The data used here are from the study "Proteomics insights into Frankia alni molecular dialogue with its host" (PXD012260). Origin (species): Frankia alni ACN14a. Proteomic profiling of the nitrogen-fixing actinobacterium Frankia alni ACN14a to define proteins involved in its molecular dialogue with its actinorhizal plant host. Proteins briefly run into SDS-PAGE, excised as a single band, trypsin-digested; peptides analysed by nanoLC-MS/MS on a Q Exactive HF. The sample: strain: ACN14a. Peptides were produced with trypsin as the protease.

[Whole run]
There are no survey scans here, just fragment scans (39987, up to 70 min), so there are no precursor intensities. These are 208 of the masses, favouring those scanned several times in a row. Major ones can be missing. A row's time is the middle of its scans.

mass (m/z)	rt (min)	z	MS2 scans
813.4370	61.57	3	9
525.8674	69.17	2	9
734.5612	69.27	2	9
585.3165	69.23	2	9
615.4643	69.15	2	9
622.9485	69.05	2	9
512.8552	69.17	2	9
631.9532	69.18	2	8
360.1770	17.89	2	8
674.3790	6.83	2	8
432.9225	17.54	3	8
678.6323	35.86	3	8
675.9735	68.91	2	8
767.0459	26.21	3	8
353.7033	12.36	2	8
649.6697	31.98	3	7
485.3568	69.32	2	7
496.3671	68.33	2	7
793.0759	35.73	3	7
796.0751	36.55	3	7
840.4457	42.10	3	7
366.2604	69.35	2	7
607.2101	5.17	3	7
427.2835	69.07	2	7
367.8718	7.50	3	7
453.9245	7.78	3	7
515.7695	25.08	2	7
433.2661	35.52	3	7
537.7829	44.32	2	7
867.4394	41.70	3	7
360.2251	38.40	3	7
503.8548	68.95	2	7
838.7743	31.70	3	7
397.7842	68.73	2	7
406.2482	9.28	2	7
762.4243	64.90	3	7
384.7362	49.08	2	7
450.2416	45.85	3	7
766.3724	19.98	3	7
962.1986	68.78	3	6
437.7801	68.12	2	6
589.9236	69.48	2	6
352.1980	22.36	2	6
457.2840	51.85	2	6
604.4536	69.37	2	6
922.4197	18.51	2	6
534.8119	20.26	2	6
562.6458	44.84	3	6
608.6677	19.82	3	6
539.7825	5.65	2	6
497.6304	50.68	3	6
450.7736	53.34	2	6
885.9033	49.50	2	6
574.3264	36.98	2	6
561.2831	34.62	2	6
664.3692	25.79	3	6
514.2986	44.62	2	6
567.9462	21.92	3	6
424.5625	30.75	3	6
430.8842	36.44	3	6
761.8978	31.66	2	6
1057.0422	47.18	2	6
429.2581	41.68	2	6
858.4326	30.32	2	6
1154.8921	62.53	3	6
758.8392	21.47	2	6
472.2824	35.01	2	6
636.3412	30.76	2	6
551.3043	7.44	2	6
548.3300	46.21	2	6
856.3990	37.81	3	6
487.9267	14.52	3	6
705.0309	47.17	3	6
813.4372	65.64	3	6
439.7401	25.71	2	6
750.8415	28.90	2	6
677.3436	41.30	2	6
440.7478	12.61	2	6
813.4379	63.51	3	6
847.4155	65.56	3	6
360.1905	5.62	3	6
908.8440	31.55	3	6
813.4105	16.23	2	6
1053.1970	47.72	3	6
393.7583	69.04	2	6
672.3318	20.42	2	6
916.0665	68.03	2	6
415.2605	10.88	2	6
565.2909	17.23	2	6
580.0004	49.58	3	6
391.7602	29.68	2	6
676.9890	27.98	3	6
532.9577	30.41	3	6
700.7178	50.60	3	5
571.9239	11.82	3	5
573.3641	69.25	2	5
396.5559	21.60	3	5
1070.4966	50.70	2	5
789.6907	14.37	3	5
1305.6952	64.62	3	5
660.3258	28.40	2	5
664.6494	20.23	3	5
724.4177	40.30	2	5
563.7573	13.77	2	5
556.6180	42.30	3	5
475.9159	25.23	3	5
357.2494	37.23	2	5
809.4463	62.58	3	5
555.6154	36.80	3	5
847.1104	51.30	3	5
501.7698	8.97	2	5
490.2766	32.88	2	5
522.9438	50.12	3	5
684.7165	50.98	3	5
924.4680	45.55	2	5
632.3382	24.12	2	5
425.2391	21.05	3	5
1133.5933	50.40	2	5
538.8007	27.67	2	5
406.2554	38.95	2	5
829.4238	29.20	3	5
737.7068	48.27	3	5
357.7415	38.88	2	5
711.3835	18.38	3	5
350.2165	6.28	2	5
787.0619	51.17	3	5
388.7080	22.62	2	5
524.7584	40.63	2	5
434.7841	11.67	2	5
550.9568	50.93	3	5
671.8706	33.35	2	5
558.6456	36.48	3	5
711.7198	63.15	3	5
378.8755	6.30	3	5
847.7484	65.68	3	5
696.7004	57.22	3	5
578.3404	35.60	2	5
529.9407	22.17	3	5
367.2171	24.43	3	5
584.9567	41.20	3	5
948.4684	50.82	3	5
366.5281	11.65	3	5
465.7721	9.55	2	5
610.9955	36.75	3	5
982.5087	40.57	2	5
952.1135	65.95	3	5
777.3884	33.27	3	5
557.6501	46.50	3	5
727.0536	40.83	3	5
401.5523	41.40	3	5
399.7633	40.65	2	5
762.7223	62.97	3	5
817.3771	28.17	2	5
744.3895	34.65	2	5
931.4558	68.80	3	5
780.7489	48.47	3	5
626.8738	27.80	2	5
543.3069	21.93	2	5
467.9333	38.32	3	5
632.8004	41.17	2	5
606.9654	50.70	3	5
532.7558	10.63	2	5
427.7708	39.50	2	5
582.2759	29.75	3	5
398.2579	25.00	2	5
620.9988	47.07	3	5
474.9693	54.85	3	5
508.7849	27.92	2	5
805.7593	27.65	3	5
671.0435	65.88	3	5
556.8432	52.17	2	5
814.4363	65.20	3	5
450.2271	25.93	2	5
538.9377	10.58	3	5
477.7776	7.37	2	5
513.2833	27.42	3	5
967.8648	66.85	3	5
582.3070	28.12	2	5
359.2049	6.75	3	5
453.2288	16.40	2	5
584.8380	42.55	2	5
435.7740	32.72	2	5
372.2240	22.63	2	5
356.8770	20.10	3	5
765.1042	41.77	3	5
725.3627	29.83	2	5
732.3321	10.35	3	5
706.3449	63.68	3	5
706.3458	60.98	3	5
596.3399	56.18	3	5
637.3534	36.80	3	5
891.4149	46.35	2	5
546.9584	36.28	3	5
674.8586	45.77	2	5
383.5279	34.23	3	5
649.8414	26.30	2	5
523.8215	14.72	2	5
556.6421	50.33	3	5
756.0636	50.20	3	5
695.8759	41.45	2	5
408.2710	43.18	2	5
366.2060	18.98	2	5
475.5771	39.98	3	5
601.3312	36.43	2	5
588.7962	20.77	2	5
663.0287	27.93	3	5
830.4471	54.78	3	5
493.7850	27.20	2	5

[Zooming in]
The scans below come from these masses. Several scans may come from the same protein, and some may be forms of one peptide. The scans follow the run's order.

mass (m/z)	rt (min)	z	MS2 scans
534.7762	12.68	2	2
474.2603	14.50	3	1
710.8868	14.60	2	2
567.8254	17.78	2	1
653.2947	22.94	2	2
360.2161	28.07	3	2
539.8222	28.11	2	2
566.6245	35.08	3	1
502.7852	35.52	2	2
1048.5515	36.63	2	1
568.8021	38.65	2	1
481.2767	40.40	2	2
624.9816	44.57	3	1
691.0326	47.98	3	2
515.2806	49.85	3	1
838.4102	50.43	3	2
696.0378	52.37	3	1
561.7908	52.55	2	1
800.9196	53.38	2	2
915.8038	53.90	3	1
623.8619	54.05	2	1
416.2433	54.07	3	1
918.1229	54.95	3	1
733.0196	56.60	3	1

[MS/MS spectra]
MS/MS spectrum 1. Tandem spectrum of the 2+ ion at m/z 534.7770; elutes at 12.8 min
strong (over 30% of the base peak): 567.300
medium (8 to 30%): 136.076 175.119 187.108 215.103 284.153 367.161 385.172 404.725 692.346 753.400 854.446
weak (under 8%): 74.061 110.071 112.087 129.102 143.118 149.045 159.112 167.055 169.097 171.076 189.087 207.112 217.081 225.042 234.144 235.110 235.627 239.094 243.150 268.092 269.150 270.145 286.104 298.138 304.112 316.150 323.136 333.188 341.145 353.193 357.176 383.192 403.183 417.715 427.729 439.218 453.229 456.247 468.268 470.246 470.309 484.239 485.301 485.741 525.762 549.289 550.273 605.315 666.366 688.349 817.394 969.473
Plausible peptides:
- VDTSVPHSAR | 99%
Fragment assignments: 74.06 (imm T), 110.07 (imm H), 112.09 (imm R-NH3), 171.08 (TS-H2O internal), 175.12 (y1), 187.11 (a2), 189.09 (TS internal), 215.10 (b2), 217.08 (DT internal), 284.15 (y5++), 286.10 (DTS-H2O internal), 298.14 (b3-H2O), 304.11 (DTS internal), 316.15 (b3), 333.19 (y3), 385.17 (b4-H2O), 403.18 (b4), 427.73 (y8++), 470.25 (y4), 484.24 (b5-H2O), 549.29 (y5-H2O), 550.27 (y5-NH3), 567.30 (y5), 666.37 (y6), 753.40 (y7), 854.45 (y8), 969.47 (y9)

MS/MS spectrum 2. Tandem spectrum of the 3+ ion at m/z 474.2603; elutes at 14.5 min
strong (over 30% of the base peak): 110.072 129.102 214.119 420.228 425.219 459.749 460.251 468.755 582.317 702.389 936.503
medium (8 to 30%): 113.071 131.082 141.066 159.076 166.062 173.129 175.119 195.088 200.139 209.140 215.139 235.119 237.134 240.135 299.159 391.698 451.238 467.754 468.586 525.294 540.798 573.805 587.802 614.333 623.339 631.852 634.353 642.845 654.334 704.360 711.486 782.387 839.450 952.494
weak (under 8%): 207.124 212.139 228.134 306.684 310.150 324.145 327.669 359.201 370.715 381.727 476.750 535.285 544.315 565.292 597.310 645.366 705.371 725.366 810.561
Plausible peptides:
- GTVNLPHGTGKSPR | 99%
Fragment assignments: 110.07 (imm H), 131.08 (a2), 141.07 (b2-H2O), 159.08 (b2), 175.12 (y1), 195.09 (HG internal), 200.14 (NL-CO internal), 207.12 (PH-CO internal), 214.12 (VN internal), 228.13 (NL internal), 235.12 (PH internal), 240.14 (b3-H2O), 359.20 (y3), 420.23 (y8++), 459.75 (y9-H2O++), 460.25 (y9-H2O++ isotope), 468.59 (precursor-NH3+++), 468.76 (y9++), 525.29 (y10++), 544.32 (y5), 565.29 (b6-NH3), 573.81 (y11-NH3++), 582.32 (b6), 623.34 (y12-NH3++), 631.85 (y12++), 645.37 (y6), 702.39 (y7), 839.45 (y8), 936.50 (y9)

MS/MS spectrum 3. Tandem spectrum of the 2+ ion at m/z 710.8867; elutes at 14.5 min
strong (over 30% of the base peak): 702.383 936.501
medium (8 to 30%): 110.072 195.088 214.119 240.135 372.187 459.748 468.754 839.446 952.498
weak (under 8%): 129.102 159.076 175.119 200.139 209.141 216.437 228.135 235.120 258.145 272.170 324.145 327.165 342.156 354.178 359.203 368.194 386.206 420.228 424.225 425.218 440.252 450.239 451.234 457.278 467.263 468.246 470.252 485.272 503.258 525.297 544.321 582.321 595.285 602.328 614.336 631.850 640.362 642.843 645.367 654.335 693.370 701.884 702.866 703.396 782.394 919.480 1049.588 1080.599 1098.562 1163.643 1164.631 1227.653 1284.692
The same neutral mass as scan 2, in a different charge state and at about the same time. Recurring here: that scan's y6, y7, y8, y8++, y9, y9++, y10++ and y12++.
Plausible peptides:
- GTVNLPHGTGKSPR | 99%
Fragment assignments: 110.07 (imm H), 159.08 (b2), 175.12 (y1), 195.09 (HG internal), 200.14 (NL-CO internal), 214.12 (VN internal), 228.14 (NL internal), 235.12 (PH internal), 240.14 (b3-H2O), 258.15 (b3), 272.17 (y2), 354.18 (b4-H2O), 359.20 (y3), 372.19 (b4), 420.23 (y8++), 457.28 (a5), 459.75 (y9-H2O++), 467.26 (b5-H2O), 468.25 (b5-NH3), 468.75 (y9++), 485.27 (b5), 525.30 (y10++), 544.32 (y5), 582.32 (b6), 631.85 (y12++), 645.37 (y6), 701.88 (precursor-H2O++), 702.38 (y7), 839.45 (y8), 919.48 (y9-NH3), 936.50 (y9), 1049.59 (y10)

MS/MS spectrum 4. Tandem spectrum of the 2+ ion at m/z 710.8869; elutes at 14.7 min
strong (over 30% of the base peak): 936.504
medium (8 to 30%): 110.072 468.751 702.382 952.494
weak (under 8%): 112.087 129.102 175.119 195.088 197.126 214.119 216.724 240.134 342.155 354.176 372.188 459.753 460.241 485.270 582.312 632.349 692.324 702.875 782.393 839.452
The same neutral mass as scan 2, at another charge and at about the same time. Shared peaks include that scan's y1, y7, y8, y9 and y9++.
Plausible peptides:
- GTVNLPHGTGKSPR | 90%
Fragment assignments: 110.07 (imm H), 112.09 (imm R-NH3), 175.12 (y1), 195.09 (HG internal), 214.12 (VN internal), 240.13 (b3-H2O), 354.18 (b4-H2O), 372.19 (b4), 459.75 (y9-H2O++), 460.24 (y9-NH3++), 468.75 (y9++), 485.27 (b5), 582.31 (y11++), 702.38 (y7), 839.45 (y8), 936.50 (y9)

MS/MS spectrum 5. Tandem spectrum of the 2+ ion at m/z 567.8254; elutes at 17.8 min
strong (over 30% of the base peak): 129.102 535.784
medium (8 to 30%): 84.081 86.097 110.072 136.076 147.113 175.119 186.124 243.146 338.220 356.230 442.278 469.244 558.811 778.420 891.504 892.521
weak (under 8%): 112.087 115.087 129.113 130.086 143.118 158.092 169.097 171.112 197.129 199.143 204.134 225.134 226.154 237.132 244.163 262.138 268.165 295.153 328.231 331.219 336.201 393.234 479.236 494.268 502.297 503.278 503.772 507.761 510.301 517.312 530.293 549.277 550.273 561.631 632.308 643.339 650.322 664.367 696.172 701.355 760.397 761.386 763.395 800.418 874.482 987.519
Plausible peptides:
- GGKINFRVDK as its M+1 isotope | 99%
Fragment assignments: 84.08 (imm K-NH3), 86.10 (imm L/I), 112.09 (imm R-NH3), 129.10 (y1-H2O), 129.11 (imm R), 130.09 (y1-NH3), 147.11 (y1), 225.13 (b3-H2O), 243.15 (b3), 262.14 (y2), 328.23 (a4), 338.22 (b4-H2O), 356.23 (b4), 494.27 (b9++), 510.30 (y8++), 517.31 (y4), 530.29 (y9-NH3++), 558.81 (precursor-NH3++), 664.37 (y5), 760.40 (y6-H2O), 761.39 (y6-NH3), 778.42 (y6), 874.48 (y7-NH3), 891.50 (y7), 987.52 (b9)

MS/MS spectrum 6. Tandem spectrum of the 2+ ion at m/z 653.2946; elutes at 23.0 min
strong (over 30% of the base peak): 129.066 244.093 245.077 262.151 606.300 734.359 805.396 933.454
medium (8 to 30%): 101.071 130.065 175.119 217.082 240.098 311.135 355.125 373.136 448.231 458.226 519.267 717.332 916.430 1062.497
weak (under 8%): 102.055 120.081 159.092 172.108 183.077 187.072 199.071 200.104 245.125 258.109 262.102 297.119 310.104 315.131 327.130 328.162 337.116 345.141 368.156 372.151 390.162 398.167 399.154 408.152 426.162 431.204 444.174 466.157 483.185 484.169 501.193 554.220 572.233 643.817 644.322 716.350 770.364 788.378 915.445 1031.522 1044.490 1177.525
Plausible peptides:
- GADEQAQSAWSR | 99%
Fragment assignments: 101.07 (a2), 102.06 (imm E), 129.07 (b2), 159.09 (imm W), 172.11 (QA-CO internal), 175.12 (y1), 187.07 (AD internal), 200.10 (QA internal), 217.08 (DE-CO internal), 240.10 (EQ-H2O internal), 244.09 (b3), 245.08 (DE internal), 245.13 (y2-NH3), 258.11 (EQ internal), 262.15 (y2), 328.16 (QAQ internal), 345.14 (a4), 355.13 (b4-H2O), 373.14 (b4), 431.20 (y3-NH3), 444.17 (ADEQ internal), 448.23 (y3), 458.23 (y8-H2O++), 483.19 (b5-H2O), 484.17 (b5-NH3), 501.19 (b5), 519.27 (y4), 554.22 (b6-H2O), 572.23 (b6), 606.30 (y5), 716.35 (y6-H2O), 717.33 (y6-NH3), 734.36 (y6), 805.40 (y7), 915.45 (y8-H2O), 916.43 (y8-NH3), 933.45 (y8), 1044.49 (y9-H2O), 1062.50 (y9), 1177.53 (y10)

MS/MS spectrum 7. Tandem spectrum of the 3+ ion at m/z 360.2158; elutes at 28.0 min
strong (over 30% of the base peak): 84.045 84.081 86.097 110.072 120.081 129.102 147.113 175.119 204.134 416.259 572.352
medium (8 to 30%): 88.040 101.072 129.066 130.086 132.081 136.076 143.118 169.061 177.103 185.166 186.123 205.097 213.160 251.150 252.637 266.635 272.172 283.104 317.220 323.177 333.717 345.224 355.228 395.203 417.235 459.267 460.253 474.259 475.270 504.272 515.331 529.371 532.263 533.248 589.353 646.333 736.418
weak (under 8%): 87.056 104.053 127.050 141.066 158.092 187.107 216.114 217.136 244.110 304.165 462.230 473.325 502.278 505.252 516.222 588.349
Plausible peptides:
- QGNLHIVIGK | 99%
Fragment assignments: 84.05 (imm Q-NH3), 84.08 (imm K-NH3), 86.10 (imm L/I), 87.06 (imm N), 101.07 (a1), 110.07 (imm H), 129.10 (y1-H2O), 130.09 (y1-NH3), 147.11 (y1), 158.09 (a2), 169.06 (b2-NH3), 186.12 (y2-H2O), 187.11 (y2-NH3), 204.13 (y2), 266.64 (b5-H2O++), 283.10 (b3-NH3), 317.22 (y3), 323.18 (b6-H2O++), 333.72 (y6++), 395.20 (b4-H2O), 529.37 (y5), 532.26 (b5-H2O), 533.25 (b5-NH3), 646.33 (b6-NH3)

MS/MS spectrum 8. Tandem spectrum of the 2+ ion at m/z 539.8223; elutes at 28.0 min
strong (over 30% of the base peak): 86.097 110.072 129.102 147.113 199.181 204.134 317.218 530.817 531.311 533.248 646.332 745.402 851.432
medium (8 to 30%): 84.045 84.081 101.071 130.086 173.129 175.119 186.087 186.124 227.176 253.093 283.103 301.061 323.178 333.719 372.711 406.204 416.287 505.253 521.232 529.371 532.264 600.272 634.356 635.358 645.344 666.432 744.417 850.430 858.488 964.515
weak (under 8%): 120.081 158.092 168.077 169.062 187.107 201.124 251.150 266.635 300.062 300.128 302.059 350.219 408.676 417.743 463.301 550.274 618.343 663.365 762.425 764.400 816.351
The same neutral mass as scan 7, in a different charge state and at about the same time. Shared peaks include that scan's y1, y2, y3, y5 and y6++.
Plausible peptides:
- QGNLHIVIGK | 99%
Fragment assignments: 84.05 (imm Q-NH3), 84.08 (imm K-NH3), 86.10 (imm L/I), 101.07 (a1), 110.07 (imm H), 129.10 (y1-H2O), 130.09 (y1-NH3), 147.11 (y1), 158.09 (a2), 168.08 (b2-H2O), 169.06 (b2-NH3), 186.09 (b2), 186.12 (y2-H2O), 187.11 (y2-NH3), 204.13 (y2), 251.15 (LH internal), 266.64 (b5-H2O++), 283.10 (b3-NH3), 300.13 (b3), 317.22 (y3), 323.18 (b6-H2O++), 333.72 (y6++), 350.22 (HIV internal), 372.71 (b7-H2O++), 416.29 (y4), 463.30 (LHIV internal), 529.37 (y5), 530.82 (precursor-H2O++), 531.31 (precursor-NH3++), 532.26 (b5-H2O), 533.25 (b5-NH3), 550.27 (b5), 645.34 (b6-H2O), 646.33 (b6-NH3), 666.43 (y6), 744.42 (b7-H2O), 745.40 (b7-NH3), 762.43 (b7), 858.49 (b8-NH3)

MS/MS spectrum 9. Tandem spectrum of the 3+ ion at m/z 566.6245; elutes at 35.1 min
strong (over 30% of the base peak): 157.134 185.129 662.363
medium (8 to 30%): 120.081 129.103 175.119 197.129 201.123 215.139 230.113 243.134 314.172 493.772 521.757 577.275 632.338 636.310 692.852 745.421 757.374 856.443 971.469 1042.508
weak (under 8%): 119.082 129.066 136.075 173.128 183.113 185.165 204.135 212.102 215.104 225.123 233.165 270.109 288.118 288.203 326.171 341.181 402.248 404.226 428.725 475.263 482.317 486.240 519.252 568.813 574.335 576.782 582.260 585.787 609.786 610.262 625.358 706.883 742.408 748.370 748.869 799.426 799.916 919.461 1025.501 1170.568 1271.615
Plausible peptides:
- AIEITQADGHPYNLR | 99%
Fragment assignments: 136.08 (imm Y), 157.13 (a2), 175.12 (y1), 185.13 (b2), 197.13 (IT-H2O internal), 212.10 (TQ-H2O internal), 215.14 (IT internal), 225.12 (IE-H2O internal), 230.11 (TQ internal), 243.13 (IE internal), 288.20 (y2), 314.17 (b3), 402.25 (y3), 428.73 (y7++), 486.24 (y8++), 521.76 (y9++), 576.78 (y10-H2O++), 577.28 (y10-NH3++), 585.79 (y10++), 636.31 (y11++), 662.36 (y5), 692.85 (y12++), 748.37 (y13-H2O++), 748.87 (y13-H2O++ isotope), 757.37 (y13++), 799.43 (y6), 856.44 (y7), 971.47 (y8), 1042.51 (y9), 1170.57 (y10), 1271.62 (y11)

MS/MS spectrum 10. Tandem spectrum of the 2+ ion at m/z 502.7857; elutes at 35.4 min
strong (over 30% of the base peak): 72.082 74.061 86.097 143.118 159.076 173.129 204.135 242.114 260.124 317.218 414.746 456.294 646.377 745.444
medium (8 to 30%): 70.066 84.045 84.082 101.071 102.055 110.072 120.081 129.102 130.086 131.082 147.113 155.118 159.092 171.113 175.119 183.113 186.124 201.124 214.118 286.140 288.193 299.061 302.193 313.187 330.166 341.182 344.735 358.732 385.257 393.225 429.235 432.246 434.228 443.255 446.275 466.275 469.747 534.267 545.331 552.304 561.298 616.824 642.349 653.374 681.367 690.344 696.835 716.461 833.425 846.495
Plausible peptides:
- TGTVTLDIGK | 99%
Fragment assignments: 72.08 (imm V), 74.06 (a1), 84.08 (imm K-NH3), 86.10 (imm L/I), 129.10 (y1-H2O), 130.09 (y1-NH3), 131.08 (a2), 143.12 (IG-CO internal), 147.11 (y1), 159.08 (b2), 171.11 (IG internal), 173.13 (TV-CO internal), 183.11 (TV-H2O internal), 186.12 (y2-H2O), 201.12 (TV internal), 204.14 (y2), 242.11 (b3-H2O), 260.12 (b3), 286.14 (DIG internal), 317.22 (y3), 330.17 (TLD internal), 341.18 (b4-H2O), 414.75 (y8-H2O++), 429.24 (VTLD internal), 432.25 (y4), 443.26 (y9-H2O++), 545.33 (y5), 646.38 (y6), 745.44 (y7), 846.50 (y8)

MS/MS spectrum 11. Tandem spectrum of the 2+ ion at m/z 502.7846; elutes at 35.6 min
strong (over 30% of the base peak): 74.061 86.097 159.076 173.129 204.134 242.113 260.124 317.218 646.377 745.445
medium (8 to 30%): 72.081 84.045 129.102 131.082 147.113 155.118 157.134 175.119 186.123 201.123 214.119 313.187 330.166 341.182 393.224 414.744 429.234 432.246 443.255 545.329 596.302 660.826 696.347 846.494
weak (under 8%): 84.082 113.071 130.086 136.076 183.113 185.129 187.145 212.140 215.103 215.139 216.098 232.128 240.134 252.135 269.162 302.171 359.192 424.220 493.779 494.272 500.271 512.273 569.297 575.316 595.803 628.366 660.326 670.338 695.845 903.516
Same precursor as scan 10 and at about the same time. The peaks in common include that scan's y1, y2, y3, y4, y5, y6, y7 and y8.
Plausible peptides:
- TGTVTLDIGK | 99%
Fragment assignments: 72.08 (imm V), 74.06 (a1), 84.08 (imm K-NH3), 86.10 (imm L/I), 129.10 (y1-H2O), 130.09 (y1-NH3), 131.08 (a2), 147.11 (y1), 159.08 (b2), 173.13 (TV-CO internal), 183.11 (TV-H2O internal), 186.12 (y2-H2O), 187.15 (TL-CO internal), 201.12 (TV internal), 204.13 (y2), 215.14 (TL internal), 232.13 (a3), 242.11 (b3-H2O), 260.12 (b3), 302.17 (TVT internal), 317.22 (y3), 330.17 (TLD internal), 341.18 (b4-H2O), 359.19 (b4), 414.74 (y8-H2O++), 429.23 (VTLD internal), 432.25 (y4), 443.26 (y9-H2O++), 493.78 (precursor-H2O++), 494.27 (precursor-NH3++), 545.33 (y5), 628.37 (y6-H2O), 646.38 (y6), 670.34 (b7-H2O), 745.45 (y7), 846.49 (y8), 903.52 (y9)

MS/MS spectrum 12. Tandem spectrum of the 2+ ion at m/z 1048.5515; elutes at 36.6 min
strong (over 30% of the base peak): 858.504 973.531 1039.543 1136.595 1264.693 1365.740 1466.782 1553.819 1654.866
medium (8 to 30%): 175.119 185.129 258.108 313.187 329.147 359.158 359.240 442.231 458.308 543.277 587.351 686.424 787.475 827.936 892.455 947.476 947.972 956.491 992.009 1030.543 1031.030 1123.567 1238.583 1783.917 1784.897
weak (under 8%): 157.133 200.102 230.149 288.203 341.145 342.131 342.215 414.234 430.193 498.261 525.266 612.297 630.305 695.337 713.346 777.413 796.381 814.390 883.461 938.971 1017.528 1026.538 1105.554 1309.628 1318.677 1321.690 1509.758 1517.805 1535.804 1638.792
Plausible peptides:
- LAQETSTTKYDATVEVAIR | 99%
Fragment assignments: 157.13 (a2), 175.12 (y1), 185.13 (b2), 200.10 (AQ internal), 230.15 (TK internal), 258.11 (QE internal), 288.20 (y2), 313.19 (b3), 329.15 (AQE internal), 341.15 (QET-H2O internal), 342.22 (y3-NH3), 359.16 (QET internal), 359.24 (y3), 414.23 (a4), 430.19 (AQET internal), 442.23 (b4), 458.31 (y4), 525.27 (b5-H2O), 543.28 (b5), 587.35 (y5), 612.30 (b6-H2O), 630.31 (b6), 686.42 (y6), 713.35 (b7-H2O), 777.41 (y14++), 787.48 (y7), 814.39 (b8-H2O), 827.94 (y15++), 858.50 (y8), 883.46 (y16-H2O++), 892.46 (y16++), 947.48 (y17-H2O++), 947.97 (y17-NH3++), 956.49 (y17++), 973.53 (y9), 992.01 (y18++), 1039.54 (precursor-H2O++), 1105.55 (b10-H2O), 1123.57 (b10), 1136.60 (y10), 1238.58 (b11), 1264.69 (y11), 1309.63 (b12), 1365.74 (y12), 1466.78 (y13), 1509.76 (b14), 1535.80 (y14-H2O), 1553.82 (y14), 1638.79 (b15), 1654.87 (y15), 1783.92 (y16)

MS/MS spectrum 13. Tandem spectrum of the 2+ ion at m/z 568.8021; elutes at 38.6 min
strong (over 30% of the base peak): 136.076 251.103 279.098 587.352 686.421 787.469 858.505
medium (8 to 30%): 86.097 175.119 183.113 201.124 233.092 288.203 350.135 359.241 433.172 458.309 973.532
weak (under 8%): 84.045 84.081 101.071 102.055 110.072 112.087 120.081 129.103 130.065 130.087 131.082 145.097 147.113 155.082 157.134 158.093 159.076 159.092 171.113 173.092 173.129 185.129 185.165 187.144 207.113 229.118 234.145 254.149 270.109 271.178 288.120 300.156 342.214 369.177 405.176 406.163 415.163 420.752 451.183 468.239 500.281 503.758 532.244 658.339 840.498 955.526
Compared with scan 12, the neutral mass is about 959.50 Da lighter. Recurring here: that scan's y2, y3, y4, y5, y6, y7, y8 and y9. Shifted by that mass: scan 12's b12 to 350.14 (b3 here).
Plausible peptides:
- YDATVEVAIR | 99%
Fragment assignments: 84.05 (imm E-H2O), 86.10 (imm L/I), 102.06 (imm E), 112.09 (imm R-NH3), 136.08 (imm Y), 145.10 (AT-CO internal), 155.08 (AT-H2O internal), 157.13 (AI-CO internal), 158.09 (y1-NH3), 171.11 (VA internal), 173.09 (AT internal), 173.13 (TV-CO internal), 175.12 (y1), 183.11 (TV-H2O internal), 185.13 (AI internal), 201.12 (TV internal), 229.12 (VE internal), 251.10 (a2), 270.11 (DAT-H2O internal), 271.18 (y2-NH3), 279.10 (b2), 288.12 (DAT internal), 288.20 (y2), 300.16 (EVA internal), 342.21 (y3-NH3), 350.14 (b3), 359.24 (y3), 420.75 (y8-H2O++), 433.17 (b4-H2O), 451.18 (b4), 458.31 (y4), 532.24 (b5-H2O), 587.35 (y5), 686.42 (y6), 787.47 (y7), 840.50 (y8-H2O), 858.51 (y8), 955.53 (y9-H2O), 973.53 (y9)

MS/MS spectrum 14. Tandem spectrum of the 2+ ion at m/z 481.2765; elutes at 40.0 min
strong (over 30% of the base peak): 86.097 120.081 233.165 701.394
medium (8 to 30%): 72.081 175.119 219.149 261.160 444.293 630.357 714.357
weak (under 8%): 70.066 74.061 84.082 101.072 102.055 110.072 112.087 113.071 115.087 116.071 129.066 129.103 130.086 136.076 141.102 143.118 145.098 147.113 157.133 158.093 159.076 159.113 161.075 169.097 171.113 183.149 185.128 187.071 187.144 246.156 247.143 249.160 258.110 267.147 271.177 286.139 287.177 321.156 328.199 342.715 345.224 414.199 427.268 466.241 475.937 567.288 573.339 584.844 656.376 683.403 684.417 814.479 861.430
Plausible peptides:
- FLAGEVGIR | 99%
Fragment assignments: 72.08 (imm V), 86.10 (imm L/I), 101.07 (AG-CO internal), 102.06 (imm E), 112.09 (imm R-NH3), 120.08 (imm F), 129.07 (AG internal), 143.12 (GI-CO internal), 157.13 (LA-CO internal), 158.09 (y1-NH3), 159.08 (GE-CO internal), 171.11 (GI internal), 175.12 (y1), 185.13 (LA internal), 187.07 (GE internal), 233.17 (a2), 258.11 (AGE internal), 261.16 (b2), 271.18 (y2-NH3), 286.14 (GEV internal), 328.20 (y3-NH3), 345.22 (y3), 427.27 (y4-NH3), 444.29 (y4), 573.34 (y5), 630.36 (y6), 701.39 (y7), 814.48 (y8)
Likely interfering peptide: VFFTGAYR (2+, m/z 480.75): 247.14 (b2), 466.24 (y4), 567.29 (y5), 714.36 (y6), 861.43 (y7)

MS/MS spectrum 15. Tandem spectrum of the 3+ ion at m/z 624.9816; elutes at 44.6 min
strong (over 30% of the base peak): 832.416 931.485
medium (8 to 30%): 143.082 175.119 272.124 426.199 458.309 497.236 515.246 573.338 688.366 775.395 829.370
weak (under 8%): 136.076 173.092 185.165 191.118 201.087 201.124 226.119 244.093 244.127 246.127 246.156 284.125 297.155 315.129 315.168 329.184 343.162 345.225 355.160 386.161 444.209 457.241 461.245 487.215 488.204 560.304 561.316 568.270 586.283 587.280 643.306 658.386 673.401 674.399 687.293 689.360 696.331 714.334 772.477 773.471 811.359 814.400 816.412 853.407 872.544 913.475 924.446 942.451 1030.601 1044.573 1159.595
Plausible peptides:
- AAEATAAGADIVGSDDLVAR | 99%
Fragment assignments: 143.08 (b2), 173.09 (AT internal), 175.12 (y1), 201.09 (AE internal), 244.09 (GAD internal), 244.13 (a3), 246.16 (y2), 272.12 (b3), 315.13 (AGAD internal), 315.17 (a4), 343.16 (b4), 345.23 (y3), 426.20 (b5-H2O), 444.21 (b5), 457.24 (y9-H2O++), 458.31 (y4), 497.24 (b6-H2O), 515.25 (b6), 568.27 (b7-H2O), 573.34 (y5), 586.28 (b7), 643.31 (b8), 688.37 (y6), 696.33 (b9-H2O), 775.40 (y7), 811.36 (b10-H2O), 814.40 (y8-H2O), 829.37 (b10), 832.42 (y8), 913.48 (y9-H2O), 924.45 (b11-H2O), 931.49 (y9), 942.45 (b11), 1044.57 (y10), 1159.60 (y11)

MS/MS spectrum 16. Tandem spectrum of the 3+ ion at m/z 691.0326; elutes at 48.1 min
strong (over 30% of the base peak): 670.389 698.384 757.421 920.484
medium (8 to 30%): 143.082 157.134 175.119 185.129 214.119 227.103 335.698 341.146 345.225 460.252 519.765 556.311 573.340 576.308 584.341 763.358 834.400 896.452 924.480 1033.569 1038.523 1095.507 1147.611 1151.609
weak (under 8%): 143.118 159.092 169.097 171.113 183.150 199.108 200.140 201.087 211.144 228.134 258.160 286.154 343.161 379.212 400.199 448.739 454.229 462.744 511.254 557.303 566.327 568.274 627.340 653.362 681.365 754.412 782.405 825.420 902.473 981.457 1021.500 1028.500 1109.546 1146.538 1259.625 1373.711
Plausible peptides:
- AAAEKINPENLYSPLDAVR | 99%
Fragment assignments: 143.08 (b2), 143.12 (AV-CO internal), 171.11 (AV internal), 175.12 (y1), 183.15 (PL-CO internal), 199.11 (PE-CO internal), 200.14 (IN-CO internal), 201.09 (AE internal), 211.14 (PL internal), 214.12 (b3), 227.10 (PE internal), 228.13 (IN internal), 335.70 (y6++), 341.15 (NPE internal), 343.16 (b4), 345.23 (y3), 379.21 (y7++), 454.23 (b5-NH3), 460.25 (y4), 462.74 (b9++), 511.25 (b10-NH3++), 519.77 (b10++), 556.31 (y5-NH3), 566.33 (b6-H2O), 573.34 (y5), 576.31 (b11++), 584.34 (b6), 653.36 (y6-NH3), 670.39 (y6), 698.38 (b7), 757.42 (y7), 902.47 (y8-H2O), 920.48 (y8), 924.48 (b9), 1021.50 (b10-NH3), 1033.57 (y9), 1038.52 (b10), 1147.61 (y10), 1151.61 (b11), 1259.63 (y11-NH3), 1373.71 (y12)

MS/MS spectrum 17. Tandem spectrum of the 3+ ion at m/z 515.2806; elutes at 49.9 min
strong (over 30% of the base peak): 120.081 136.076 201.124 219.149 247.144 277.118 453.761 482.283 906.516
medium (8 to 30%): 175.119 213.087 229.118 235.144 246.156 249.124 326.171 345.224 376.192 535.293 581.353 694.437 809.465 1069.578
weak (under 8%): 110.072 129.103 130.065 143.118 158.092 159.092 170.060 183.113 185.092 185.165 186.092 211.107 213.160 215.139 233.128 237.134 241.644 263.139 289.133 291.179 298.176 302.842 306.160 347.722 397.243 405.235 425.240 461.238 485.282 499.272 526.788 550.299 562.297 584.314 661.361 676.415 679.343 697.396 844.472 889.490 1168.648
Plausible peptides:
- VFEVYPDIVHVAR | 99%
Fragment assignments: 110.07 (imm H), 120.08 (imm F), 136.08 (imm Y), 158.09 (y1-NH3), 175.12 (y1), 185.09 (PD-CO internal), 185.17 (IV-CO internal), 201.12 (EV-CO internal), 211.11 (EV-H2O internal), 213.09 (PD internal), 213.16 (IV internal), 219.15 (a2), 229.12 (EV internal), 235.14 (VY-CO internal), 237.13 (VH internal), 241.64 (y4++), 246.16 (y2), 247.14 (b2), 249.12 (FE-CO internal), 263.14 (VY internal), 277.12 (FE internal), 291.18 (y5++), 326.17 (PDI internal), 345.22 (y3), 347.72 (y6++), 405.24 (y7++), 425.24 (PDIV internal), 453.76 (y8++), 482.28 (y4), 535.29 (y9++), 562.30 (PDIVH internal), 581.35 (y5), 694.44 (y6), 809.47 (y7), 889.49 (y8-NH3), 906.52 (y8), 1069.58 (y9), 1168.65 (y10)

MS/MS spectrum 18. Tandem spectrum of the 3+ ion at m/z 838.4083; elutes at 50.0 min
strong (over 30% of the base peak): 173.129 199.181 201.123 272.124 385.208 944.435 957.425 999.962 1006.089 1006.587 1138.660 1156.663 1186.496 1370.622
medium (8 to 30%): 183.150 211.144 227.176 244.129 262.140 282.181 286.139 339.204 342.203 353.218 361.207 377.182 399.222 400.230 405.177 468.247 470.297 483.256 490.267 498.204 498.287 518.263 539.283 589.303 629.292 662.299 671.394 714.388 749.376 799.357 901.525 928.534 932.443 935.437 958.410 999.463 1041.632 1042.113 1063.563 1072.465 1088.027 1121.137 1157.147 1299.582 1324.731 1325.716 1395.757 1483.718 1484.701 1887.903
Plausible peptides:
- LLDGVQPGSYLALNDGTHGEDVDK | 99%
Fragment assignments: 199.18 (a2), 227.18 (b2), 244.13 (y2-H2O), 262.14 (y2), 272.12 (DGV internal), 286.14 (LDG internal), 342.20 (b3), 361.21 (y3), 385.21 (LDGV internal), 399.22 (b4), 405.18 (PGSY internal), 470.30 (a5), 498.29 (b5), 518.26 (PGSYL internal), 662.30 (y6), 799.36 (y7), 935.44 (y18-H2O++), 944.44 (y18++), 957.43 (y9), 999.46 (y19-H2O++), 999.96 (y19-NH3++), 1072.47 (y10), 1186.50 (y11), 1299.58 (y12), 1370.62 (y13), 1483.72 (y14), 1887.90 (y18)
Likely interfering peptide: APLAGEPLTISNIPAGR (2+, m/z 838.97): 282.18 (b3), 353.22 (b4), 400.23 (y4), 539.28 (b6), 714.39 (y7), 1138.66 (y11), 1395.76 (y14)

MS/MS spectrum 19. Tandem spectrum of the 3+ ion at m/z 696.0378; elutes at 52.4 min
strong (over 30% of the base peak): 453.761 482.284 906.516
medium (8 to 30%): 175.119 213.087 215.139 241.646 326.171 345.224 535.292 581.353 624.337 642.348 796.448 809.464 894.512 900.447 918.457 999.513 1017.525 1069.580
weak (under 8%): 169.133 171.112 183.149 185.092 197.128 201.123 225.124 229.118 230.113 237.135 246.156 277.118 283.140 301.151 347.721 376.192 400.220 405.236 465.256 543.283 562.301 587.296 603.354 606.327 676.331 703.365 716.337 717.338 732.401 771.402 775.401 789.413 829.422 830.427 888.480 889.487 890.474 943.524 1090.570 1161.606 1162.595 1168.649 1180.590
Relative to scan 17, the neutral mass is about 542.27 Da heavier. Recurring here: scan 17's y6++, y7, y7++, y8, y8++, y9, y9++ and y10. Moved by the same mass: scan 17's b2 to 789.41 (b7 here).
Plausible peptides:
- ELGDKVFEVYPDIVHVAR | 99%
Fragment assignments: 171.11 (LG internal), 175.12 (y1), 185.09 (PD-CO internal), 201.12 (EV-CO internal), 213.09 (PD internal), 215.14 (a2), 225.12 (b2-H2O), 229.12 (EV internal), 237.14 (VH internal), 241.65 (y4++), 246.16 (y2), 277.12 (FE internal), 301.15 (GDK internal), 326.17 (PDI internal), 345.22 (y3), 347.72 (y6++), 400.22 (GDKV internal), 405.24 (y7++), 453.76 (y8++), 465.26 (y4-NH3), 482.28 (y4), 535.29 (y9++), 543.28 (b5), 562.30 (PDIVH internal), 581.35 (y5), 624.34 (b6-H2O), 642.35 (b6), 771.40 (b7-H2O), 789.41 (b7), 809.46 (y7), 889.49 (y8-NH3), 900.45 (b8-H2O), 906.52 (y8), 918.46 (b8), 999.51 (b9-H2O), 1017.53 (b9), 1069.58 (y9), 1168.65 (y10), 1180.59 (b10)

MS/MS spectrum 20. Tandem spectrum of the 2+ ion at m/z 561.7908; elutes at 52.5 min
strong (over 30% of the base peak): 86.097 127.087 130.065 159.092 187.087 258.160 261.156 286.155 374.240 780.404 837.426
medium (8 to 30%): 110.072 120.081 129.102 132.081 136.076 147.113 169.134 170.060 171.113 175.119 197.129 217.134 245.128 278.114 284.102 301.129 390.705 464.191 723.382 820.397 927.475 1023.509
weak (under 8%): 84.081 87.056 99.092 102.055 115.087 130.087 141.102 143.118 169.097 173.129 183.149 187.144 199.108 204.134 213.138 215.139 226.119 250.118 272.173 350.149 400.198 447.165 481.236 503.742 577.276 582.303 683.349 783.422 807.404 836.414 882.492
Plausible peptides:
- VWNYWLGGK | 99%
Fragment assignments: 84.08 (imm K-NH3), 86.10 (imm L/I), 87.06 (imm N), 129.10 (y1-H2O), 130.09 (y1-NH3), 136.08 (imm Y), 143.12 (LG-CO internal), 147.11 (y1), 159.09 (imm W), 171.11 (LG internal), 204.13 (y2), 250.12 (NY-CO internal), 258.16 (a2), 261.16 (y3), 278.11 (NY internal), 286.16 (b2), 301.13 (WN internal), 350.15 (YW internal), 374.24 (y4), 400.20 (b3), 464.19 (WNY internal), 503.74 (y8-NH3++), 577.28 (NYWL internal), 723.38 (y6), 820.40 (y7-NH3), 837.43 (y7), 1023.51 (y8)

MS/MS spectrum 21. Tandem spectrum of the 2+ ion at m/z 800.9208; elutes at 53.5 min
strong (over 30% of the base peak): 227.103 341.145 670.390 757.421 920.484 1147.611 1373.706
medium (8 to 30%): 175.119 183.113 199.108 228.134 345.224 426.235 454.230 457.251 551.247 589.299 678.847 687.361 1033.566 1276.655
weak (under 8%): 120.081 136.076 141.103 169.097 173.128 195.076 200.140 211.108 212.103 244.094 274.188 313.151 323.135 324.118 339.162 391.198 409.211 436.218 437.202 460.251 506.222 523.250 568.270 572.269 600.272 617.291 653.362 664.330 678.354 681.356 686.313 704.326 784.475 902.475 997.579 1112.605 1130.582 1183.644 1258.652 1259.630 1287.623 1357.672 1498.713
Compared with scan 16, the neutral mass is about 470.25 Da lighter. Recurring here: scan 16's y3, y4, y6, y7, y8, y9, y10 and y12. Moved by the same mass: scan 16's b7 to 228.13 (b2 here), b9 to 454.23 (b4 here), b10 to 568.27 (b5 here), b11 to 681.36 (b6 here).
Plausible peptides:
- INPENLYSPLDAVR | 99%
Fragment assignments: 136.08 (imm Y), 175.12 (y1), 199.11 (PE-CO internal), 200.14 (a2), 211.11 (b2-NH3), 212.10 (NP internal), 227.10 (PE internal), 228.13 (b2), 244.09 (EN internal), 274.19 (y2), 323.14 (NPE-H2O internal), 341.15 (NPE internal), 345.22 (y3), 391.20 (NLY internal), 426.24 (a4), 436.22 (b4-H2O), 437.20 (b4-NH3), 454.23 (b4), 460.25 (y4), 551.25 (b5-NH3), 568.27 (b5), 617.29 (PENLY internal), 653.36 (y6-NH3), 664.33 (b6-NH3), 670.39 (y6), 678.35 (y12-H2O++), 678.85 (y12-NH3++), 681.36 (b6), 687.36 (y12++), 704.33 (PENLYS internal), 757.42 (y7), 902.48 (y8-H2O), 920.48 (y8), 1033.57 (y9), 1130.58 (y10-NH3), 1147.61 (y10), 1258.65 (y11-H2O), 1259.63 (y11-NH3), 1276.66 (y11), 1373.71 (y12)

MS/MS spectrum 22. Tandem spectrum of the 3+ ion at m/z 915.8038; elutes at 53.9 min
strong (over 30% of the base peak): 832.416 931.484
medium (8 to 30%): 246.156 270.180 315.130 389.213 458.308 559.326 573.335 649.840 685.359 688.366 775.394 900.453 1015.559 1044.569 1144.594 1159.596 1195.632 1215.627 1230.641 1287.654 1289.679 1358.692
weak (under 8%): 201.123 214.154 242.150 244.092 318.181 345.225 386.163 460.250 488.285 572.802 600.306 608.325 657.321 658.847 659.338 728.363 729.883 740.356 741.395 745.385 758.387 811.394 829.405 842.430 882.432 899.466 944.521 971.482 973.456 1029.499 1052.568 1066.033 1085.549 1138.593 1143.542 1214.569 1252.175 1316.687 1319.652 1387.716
Relative to scan 15, this peptide measures about 872.47 Da heavier. Recurring here: that scan's y4, y5, y6, y7, y8, y9, y10 and y11. Shifted by that mass: that scan's b2 to 1015.56 (b11 here), b3 to 1144.59 (b12 here), b4 to 1215.63 (b13 here), b5 to 1316.69 (b14 here), b6 to 1387.72 (b15 here).
Plausible peptides:
- VAVFAAGEKAAEATAAGADIVGSDDLVAR | 99%
Fragment assignments: 244.09 (GAD internal), 246.16 (y2), 270.18 (b3), 315.13 (AGAD internal), 318.18 (AVF internal), 345.23 (y3), 458.31 (y4), 488.29 (b5), 559.33 (b6), 572.80 (b12++), 573.34 (y5), 608.33 (b13++), 649.84 (b14-H2O++), 658.85 (b14++), 685.36 (b15-H2O++), 688.37 (y6), 729.88 (b16++), 745.39 (b8), 758.39 (b17++), 775.39 (y7), 832.42 (y8), 842.43 (b19-H2O++), 899.47 (b20-NH3++), 931.48 (y9), 944.52 (b10), 1015.56 (b11), 1044.57 (y10), 1144.59 (b12), 1159.60 (y11), 1215.63 (b13), 1230.64 (y12), 1287.65 (y13), 1316.69 (b14), 1358.69 (y14), 1387.72 (b15)

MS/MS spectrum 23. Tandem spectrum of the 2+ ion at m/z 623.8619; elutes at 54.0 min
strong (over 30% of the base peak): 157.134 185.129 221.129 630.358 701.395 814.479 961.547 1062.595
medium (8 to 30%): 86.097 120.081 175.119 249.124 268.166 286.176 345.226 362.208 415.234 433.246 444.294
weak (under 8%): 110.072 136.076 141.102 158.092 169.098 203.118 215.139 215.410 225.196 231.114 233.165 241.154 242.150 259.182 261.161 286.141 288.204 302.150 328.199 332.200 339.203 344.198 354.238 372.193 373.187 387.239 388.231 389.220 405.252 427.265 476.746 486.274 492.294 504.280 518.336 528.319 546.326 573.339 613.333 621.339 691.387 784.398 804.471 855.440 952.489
Relative to scan 14, the neutral mass is about 285.17 Da heavier. Shared peaks include that scan's y1, y3, y4, y5, y6, y7 and y8. Moved by the same mass: scan 14's b2 to 546.33 (b5 here).
Plausible peptides:
- AITFLAGEVGIR | 99%
Fragment assignments: 86.10 (imm L/I), 120.08 (imm F), 157.13 (a2), 158.09 (y1-NH3), 175.12 (y1), 185.13 (b2), 215.14 (IT internal), 221.13 (TF-CO internal), 231.11 (TF-H2O internal), 233.17 (FL-CO internal), 242.15 (LAG internal), 249.12 (TF internal), 261.16 (FL internal), 268.17 (b3-H2O), 286.14 (GEV internal), 286.18 (b3), 288.20 (y2), 328.20 (y3-NH3), 344.20 (ITF-H2O internal), 345.23 (y3), 362.21 (ITF internal), 389.22 (FLAG internal), 405.25 (a4), 415.23 (b4-H2O), 427.27 (y4-NH3), 433.25 (b4), 444.29 (y4), 518.34 (a5), 528.32 (b5-H2O), 546.33 (b5), 573.34 (y5), 613.33 (y6-NH3), 630.36 (y6), 701.40 (y7), 814.48 (y8), 961.55 (y9), 1062.60 (y10)
Likely interfering peptide: AIALHQGLLPAYEGIFR (3+, m/z 623.68): 492.29 (y4), 621.34 (y5), 691.39 (b7), 784.40 (y6), 804.47 (b8), 855.44 (y7), 952.49 (y8)

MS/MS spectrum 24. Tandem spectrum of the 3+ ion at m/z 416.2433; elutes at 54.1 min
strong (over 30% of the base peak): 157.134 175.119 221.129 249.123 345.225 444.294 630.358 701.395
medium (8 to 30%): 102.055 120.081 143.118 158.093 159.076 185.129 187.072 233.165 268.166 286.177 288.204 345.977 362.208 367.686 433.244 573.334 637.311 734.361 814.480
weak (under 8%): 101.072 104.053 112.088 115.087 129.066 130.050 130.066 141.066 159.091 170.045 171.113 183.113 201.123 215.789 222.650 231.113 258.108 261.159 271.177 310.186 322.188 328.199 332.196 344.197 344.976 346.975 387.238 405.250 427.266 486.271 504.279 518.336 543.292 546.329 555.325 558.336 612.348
The same neutral mass as scan 23, in a different charge state and at about the same time. Recurring here: scan 23's y1, y2, y3, y4, y5, y6, y7 and y8.
Plausible peptides:
- AITFLAGEVGIR | 99%
Fragment assignments: 101.07 (AG-CO internal), 102.06 (imm E), 112.09 (imm R-NH3), 120.08 (imm F), 129.07 (AG internal), 143.12 (GI-CO internal), 157.13 (a2), 158.09 (y1-NH3), 159.08 (GE-CO internal), 171.11 (GI internal), 175.12 (y1), 185.13 (b2), 187.07 (GE internal), 221.13 (TF-CO internal), 222.65 (y4++), 231.11 (TF-H2O internal), 233.17 (FL-CO internal), 249.12 (TF internal), 258.11 (AGE internal), 261.16 (FL internal), 268.17 (b3-H2O), 271.18 (y2-NH3), 286.18 (b3), 288.20 (y2), 328.20 (y3-NH3), 332.20 (FLA internal), 344.20 (ITF-H2O internal), 345.23 (y3), 362.21 (ITF internal), 405.25 (a4), 427.27 (y4-NH3), 433.24 (b4), 444.29 (y4), 518.34 (a5), 546.33 (b5), 555.33 (y5-H2O), 573.33 (y5), 612.35 (y6-H2O), 630.36 (y6), 701.40 (y7), 814.48 (y8)

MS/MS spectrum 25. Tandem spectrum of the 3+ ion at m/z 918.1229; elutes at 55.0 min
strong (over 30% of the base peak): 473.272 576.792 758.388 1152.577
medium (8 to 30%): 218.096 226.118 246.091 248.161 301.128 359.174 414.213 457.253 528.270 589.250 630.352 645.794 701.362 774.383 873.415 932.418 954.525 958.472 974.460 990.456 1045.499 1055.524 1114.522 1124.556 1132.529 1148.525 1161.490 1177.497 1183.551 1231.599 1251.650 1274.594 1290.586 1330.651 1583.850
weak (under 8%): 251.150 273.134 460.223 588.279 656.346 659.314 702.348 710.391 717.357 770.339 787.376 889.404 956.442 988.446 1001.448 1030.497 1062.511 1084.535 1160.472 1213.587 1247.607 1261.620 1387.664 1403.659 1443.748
Plausible peptides: unassigned

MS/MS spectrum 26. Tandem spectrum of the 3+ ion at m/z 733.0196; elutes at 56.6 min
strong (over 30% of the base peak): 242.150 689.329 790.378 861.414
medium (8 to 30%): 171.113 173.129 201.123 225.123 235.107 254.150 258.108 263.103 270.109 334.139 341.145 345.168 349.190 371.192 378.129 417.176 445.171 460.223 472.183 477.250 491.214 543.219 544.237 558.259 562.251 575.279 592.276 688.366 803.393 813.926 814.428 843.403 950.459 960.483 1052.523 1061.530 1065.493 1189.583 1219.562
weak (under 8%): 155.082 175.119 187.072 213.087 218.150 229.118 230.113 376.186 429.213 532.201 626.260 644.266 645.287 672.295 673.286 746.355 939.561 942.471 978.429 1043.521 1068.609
Plausible peptides:
- IQEGFLDFDATVATPDQMAK | 99%
Fragment assignments: 171.11 (VA internal), 187.07 (EG internal), 201.12 (y2-NH3), 213.09 (PD internal), 218.15 (y2), 225.12 (b2-NH3), 229.12 (LD internal), 230.11 (QE-CO internal), 235.11 (DF-CO internal), 242.15 (b2), 258.11 (QE internal), 263.10 (DF internal), 334.14 (EGF internal), 341.15 (PDQ internal), 345.17 (y6++), 349.19 (y3), 371.19 (b3), 376.19 (FLD internal), 378.13 (DFD internal), 460.22 (y4-NH3), 472.18 (PDQM internal), 477.25 (y4), 491.21 (LDFD internal), 543.22 (PDQMA internal), 558.26 (b5-NH3), 575.28 (b5), 592.28 (y5), 688.37 (b6), 689.33 (y6), 790.38 (y7), 803.39 (b7), 843.40 (y8-H2O), 861.41 (y8), 942.47 (y9-H2O), 950.46 (b8), 960.48 (y9), 1043.52 (y10-H2O), 1061.53 (y10), 1065.49 (b9), 1219.56 (b11-H2O)

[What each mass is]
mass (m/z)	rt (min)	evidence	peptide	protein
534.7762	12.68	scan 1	VDTSVPHSAR	S-adenosyl methyltransferase (Q0RUB2)
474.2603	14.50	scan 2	GTVNLPHGTGKSPR	rplA
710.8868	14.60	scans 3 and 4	GTVNLPHGTGKSPR	rplA
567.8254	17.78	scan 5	GGKINFRVDK as its M+1 isotope	rplA
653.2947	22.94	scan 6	GADEQAQSAWSR	S-adenosyl methyltransferase (Q0RUB2)
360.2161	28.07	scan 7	QGNLHIVIGK	rplA
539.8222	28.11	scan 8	QGNLHIVIGK	rplA
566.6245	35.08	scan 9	AIEITQADGHPYNLR	S-adenosyl methyltransferase (Q0RUB2)
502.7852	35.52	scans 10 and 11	TGTVTLDIGK	rplA
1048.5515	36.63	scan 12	LAQETSTTKYDATVEVAIR	rplA
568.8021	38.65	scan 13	YDATVEVAIR	rplA
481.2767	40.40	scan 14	FLAGEVGIR	S-adenosyl methyltransferase (Q0RUB2)
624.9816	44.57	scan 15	AAEATAAGADIVGSDDLVAR	rplA
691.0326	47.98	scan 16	AAAEKINPENLYSPLDAVR	rplA
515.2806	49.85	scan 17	VFEVYPDIVHVAR	S-adenosyl methyltransferase (Q0RUB2)
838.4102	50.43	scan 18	LLDGVQPGSYLALNDGTHGEDVDK	S-adenosyl methyltransferase (Q0RUB2)
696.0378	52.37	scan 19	ELGDKVFEVYPDIVHVAR	S-adenosyl methyltransferase (Q0RUB2)
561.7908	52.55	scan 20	VWNYWLGGK	S-adenosyl methyltransferase (Q0RUB2)
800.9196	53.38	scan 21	INPENLYSPLDAVR	rplA
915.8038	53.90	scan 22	VAVFAAGEKAAEATAAGADIVGSDDLVAR	rplA
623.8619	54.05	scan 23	AITFLAGEVGIR	S-adenosyl methyltransferase (Q0RUB2)
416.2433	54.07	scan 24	AITFLAGEVGIR	S-adenosyl methyltransferase (Q0RUB2)
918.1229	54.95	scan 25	unassigned	-
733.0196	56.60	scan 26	IQEGFLDFDATVATPDQMAK	rplA

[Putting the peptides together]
- Scans 1, 6, 9, 14, 17, 18, 19, 20, 23 and 24: 9 peptides of S-adenosyl methyltransferase (FRAAL0152, Q0RUB2). These scans cover residues 12-42, 50-67, 76-87 and 191-229 of its 275 residues.
- Scans 2, 3, 4, 5, 7, 8, 10, 11, 12, 13, 15, 16, 21, 22 and 26: 11 peptides of Large ribosomal subunit protein uL1 (rplA, Q0RRT5). These scans cover residues 9-46, 60-122, 141-150 and 157-176 of its 238 residues.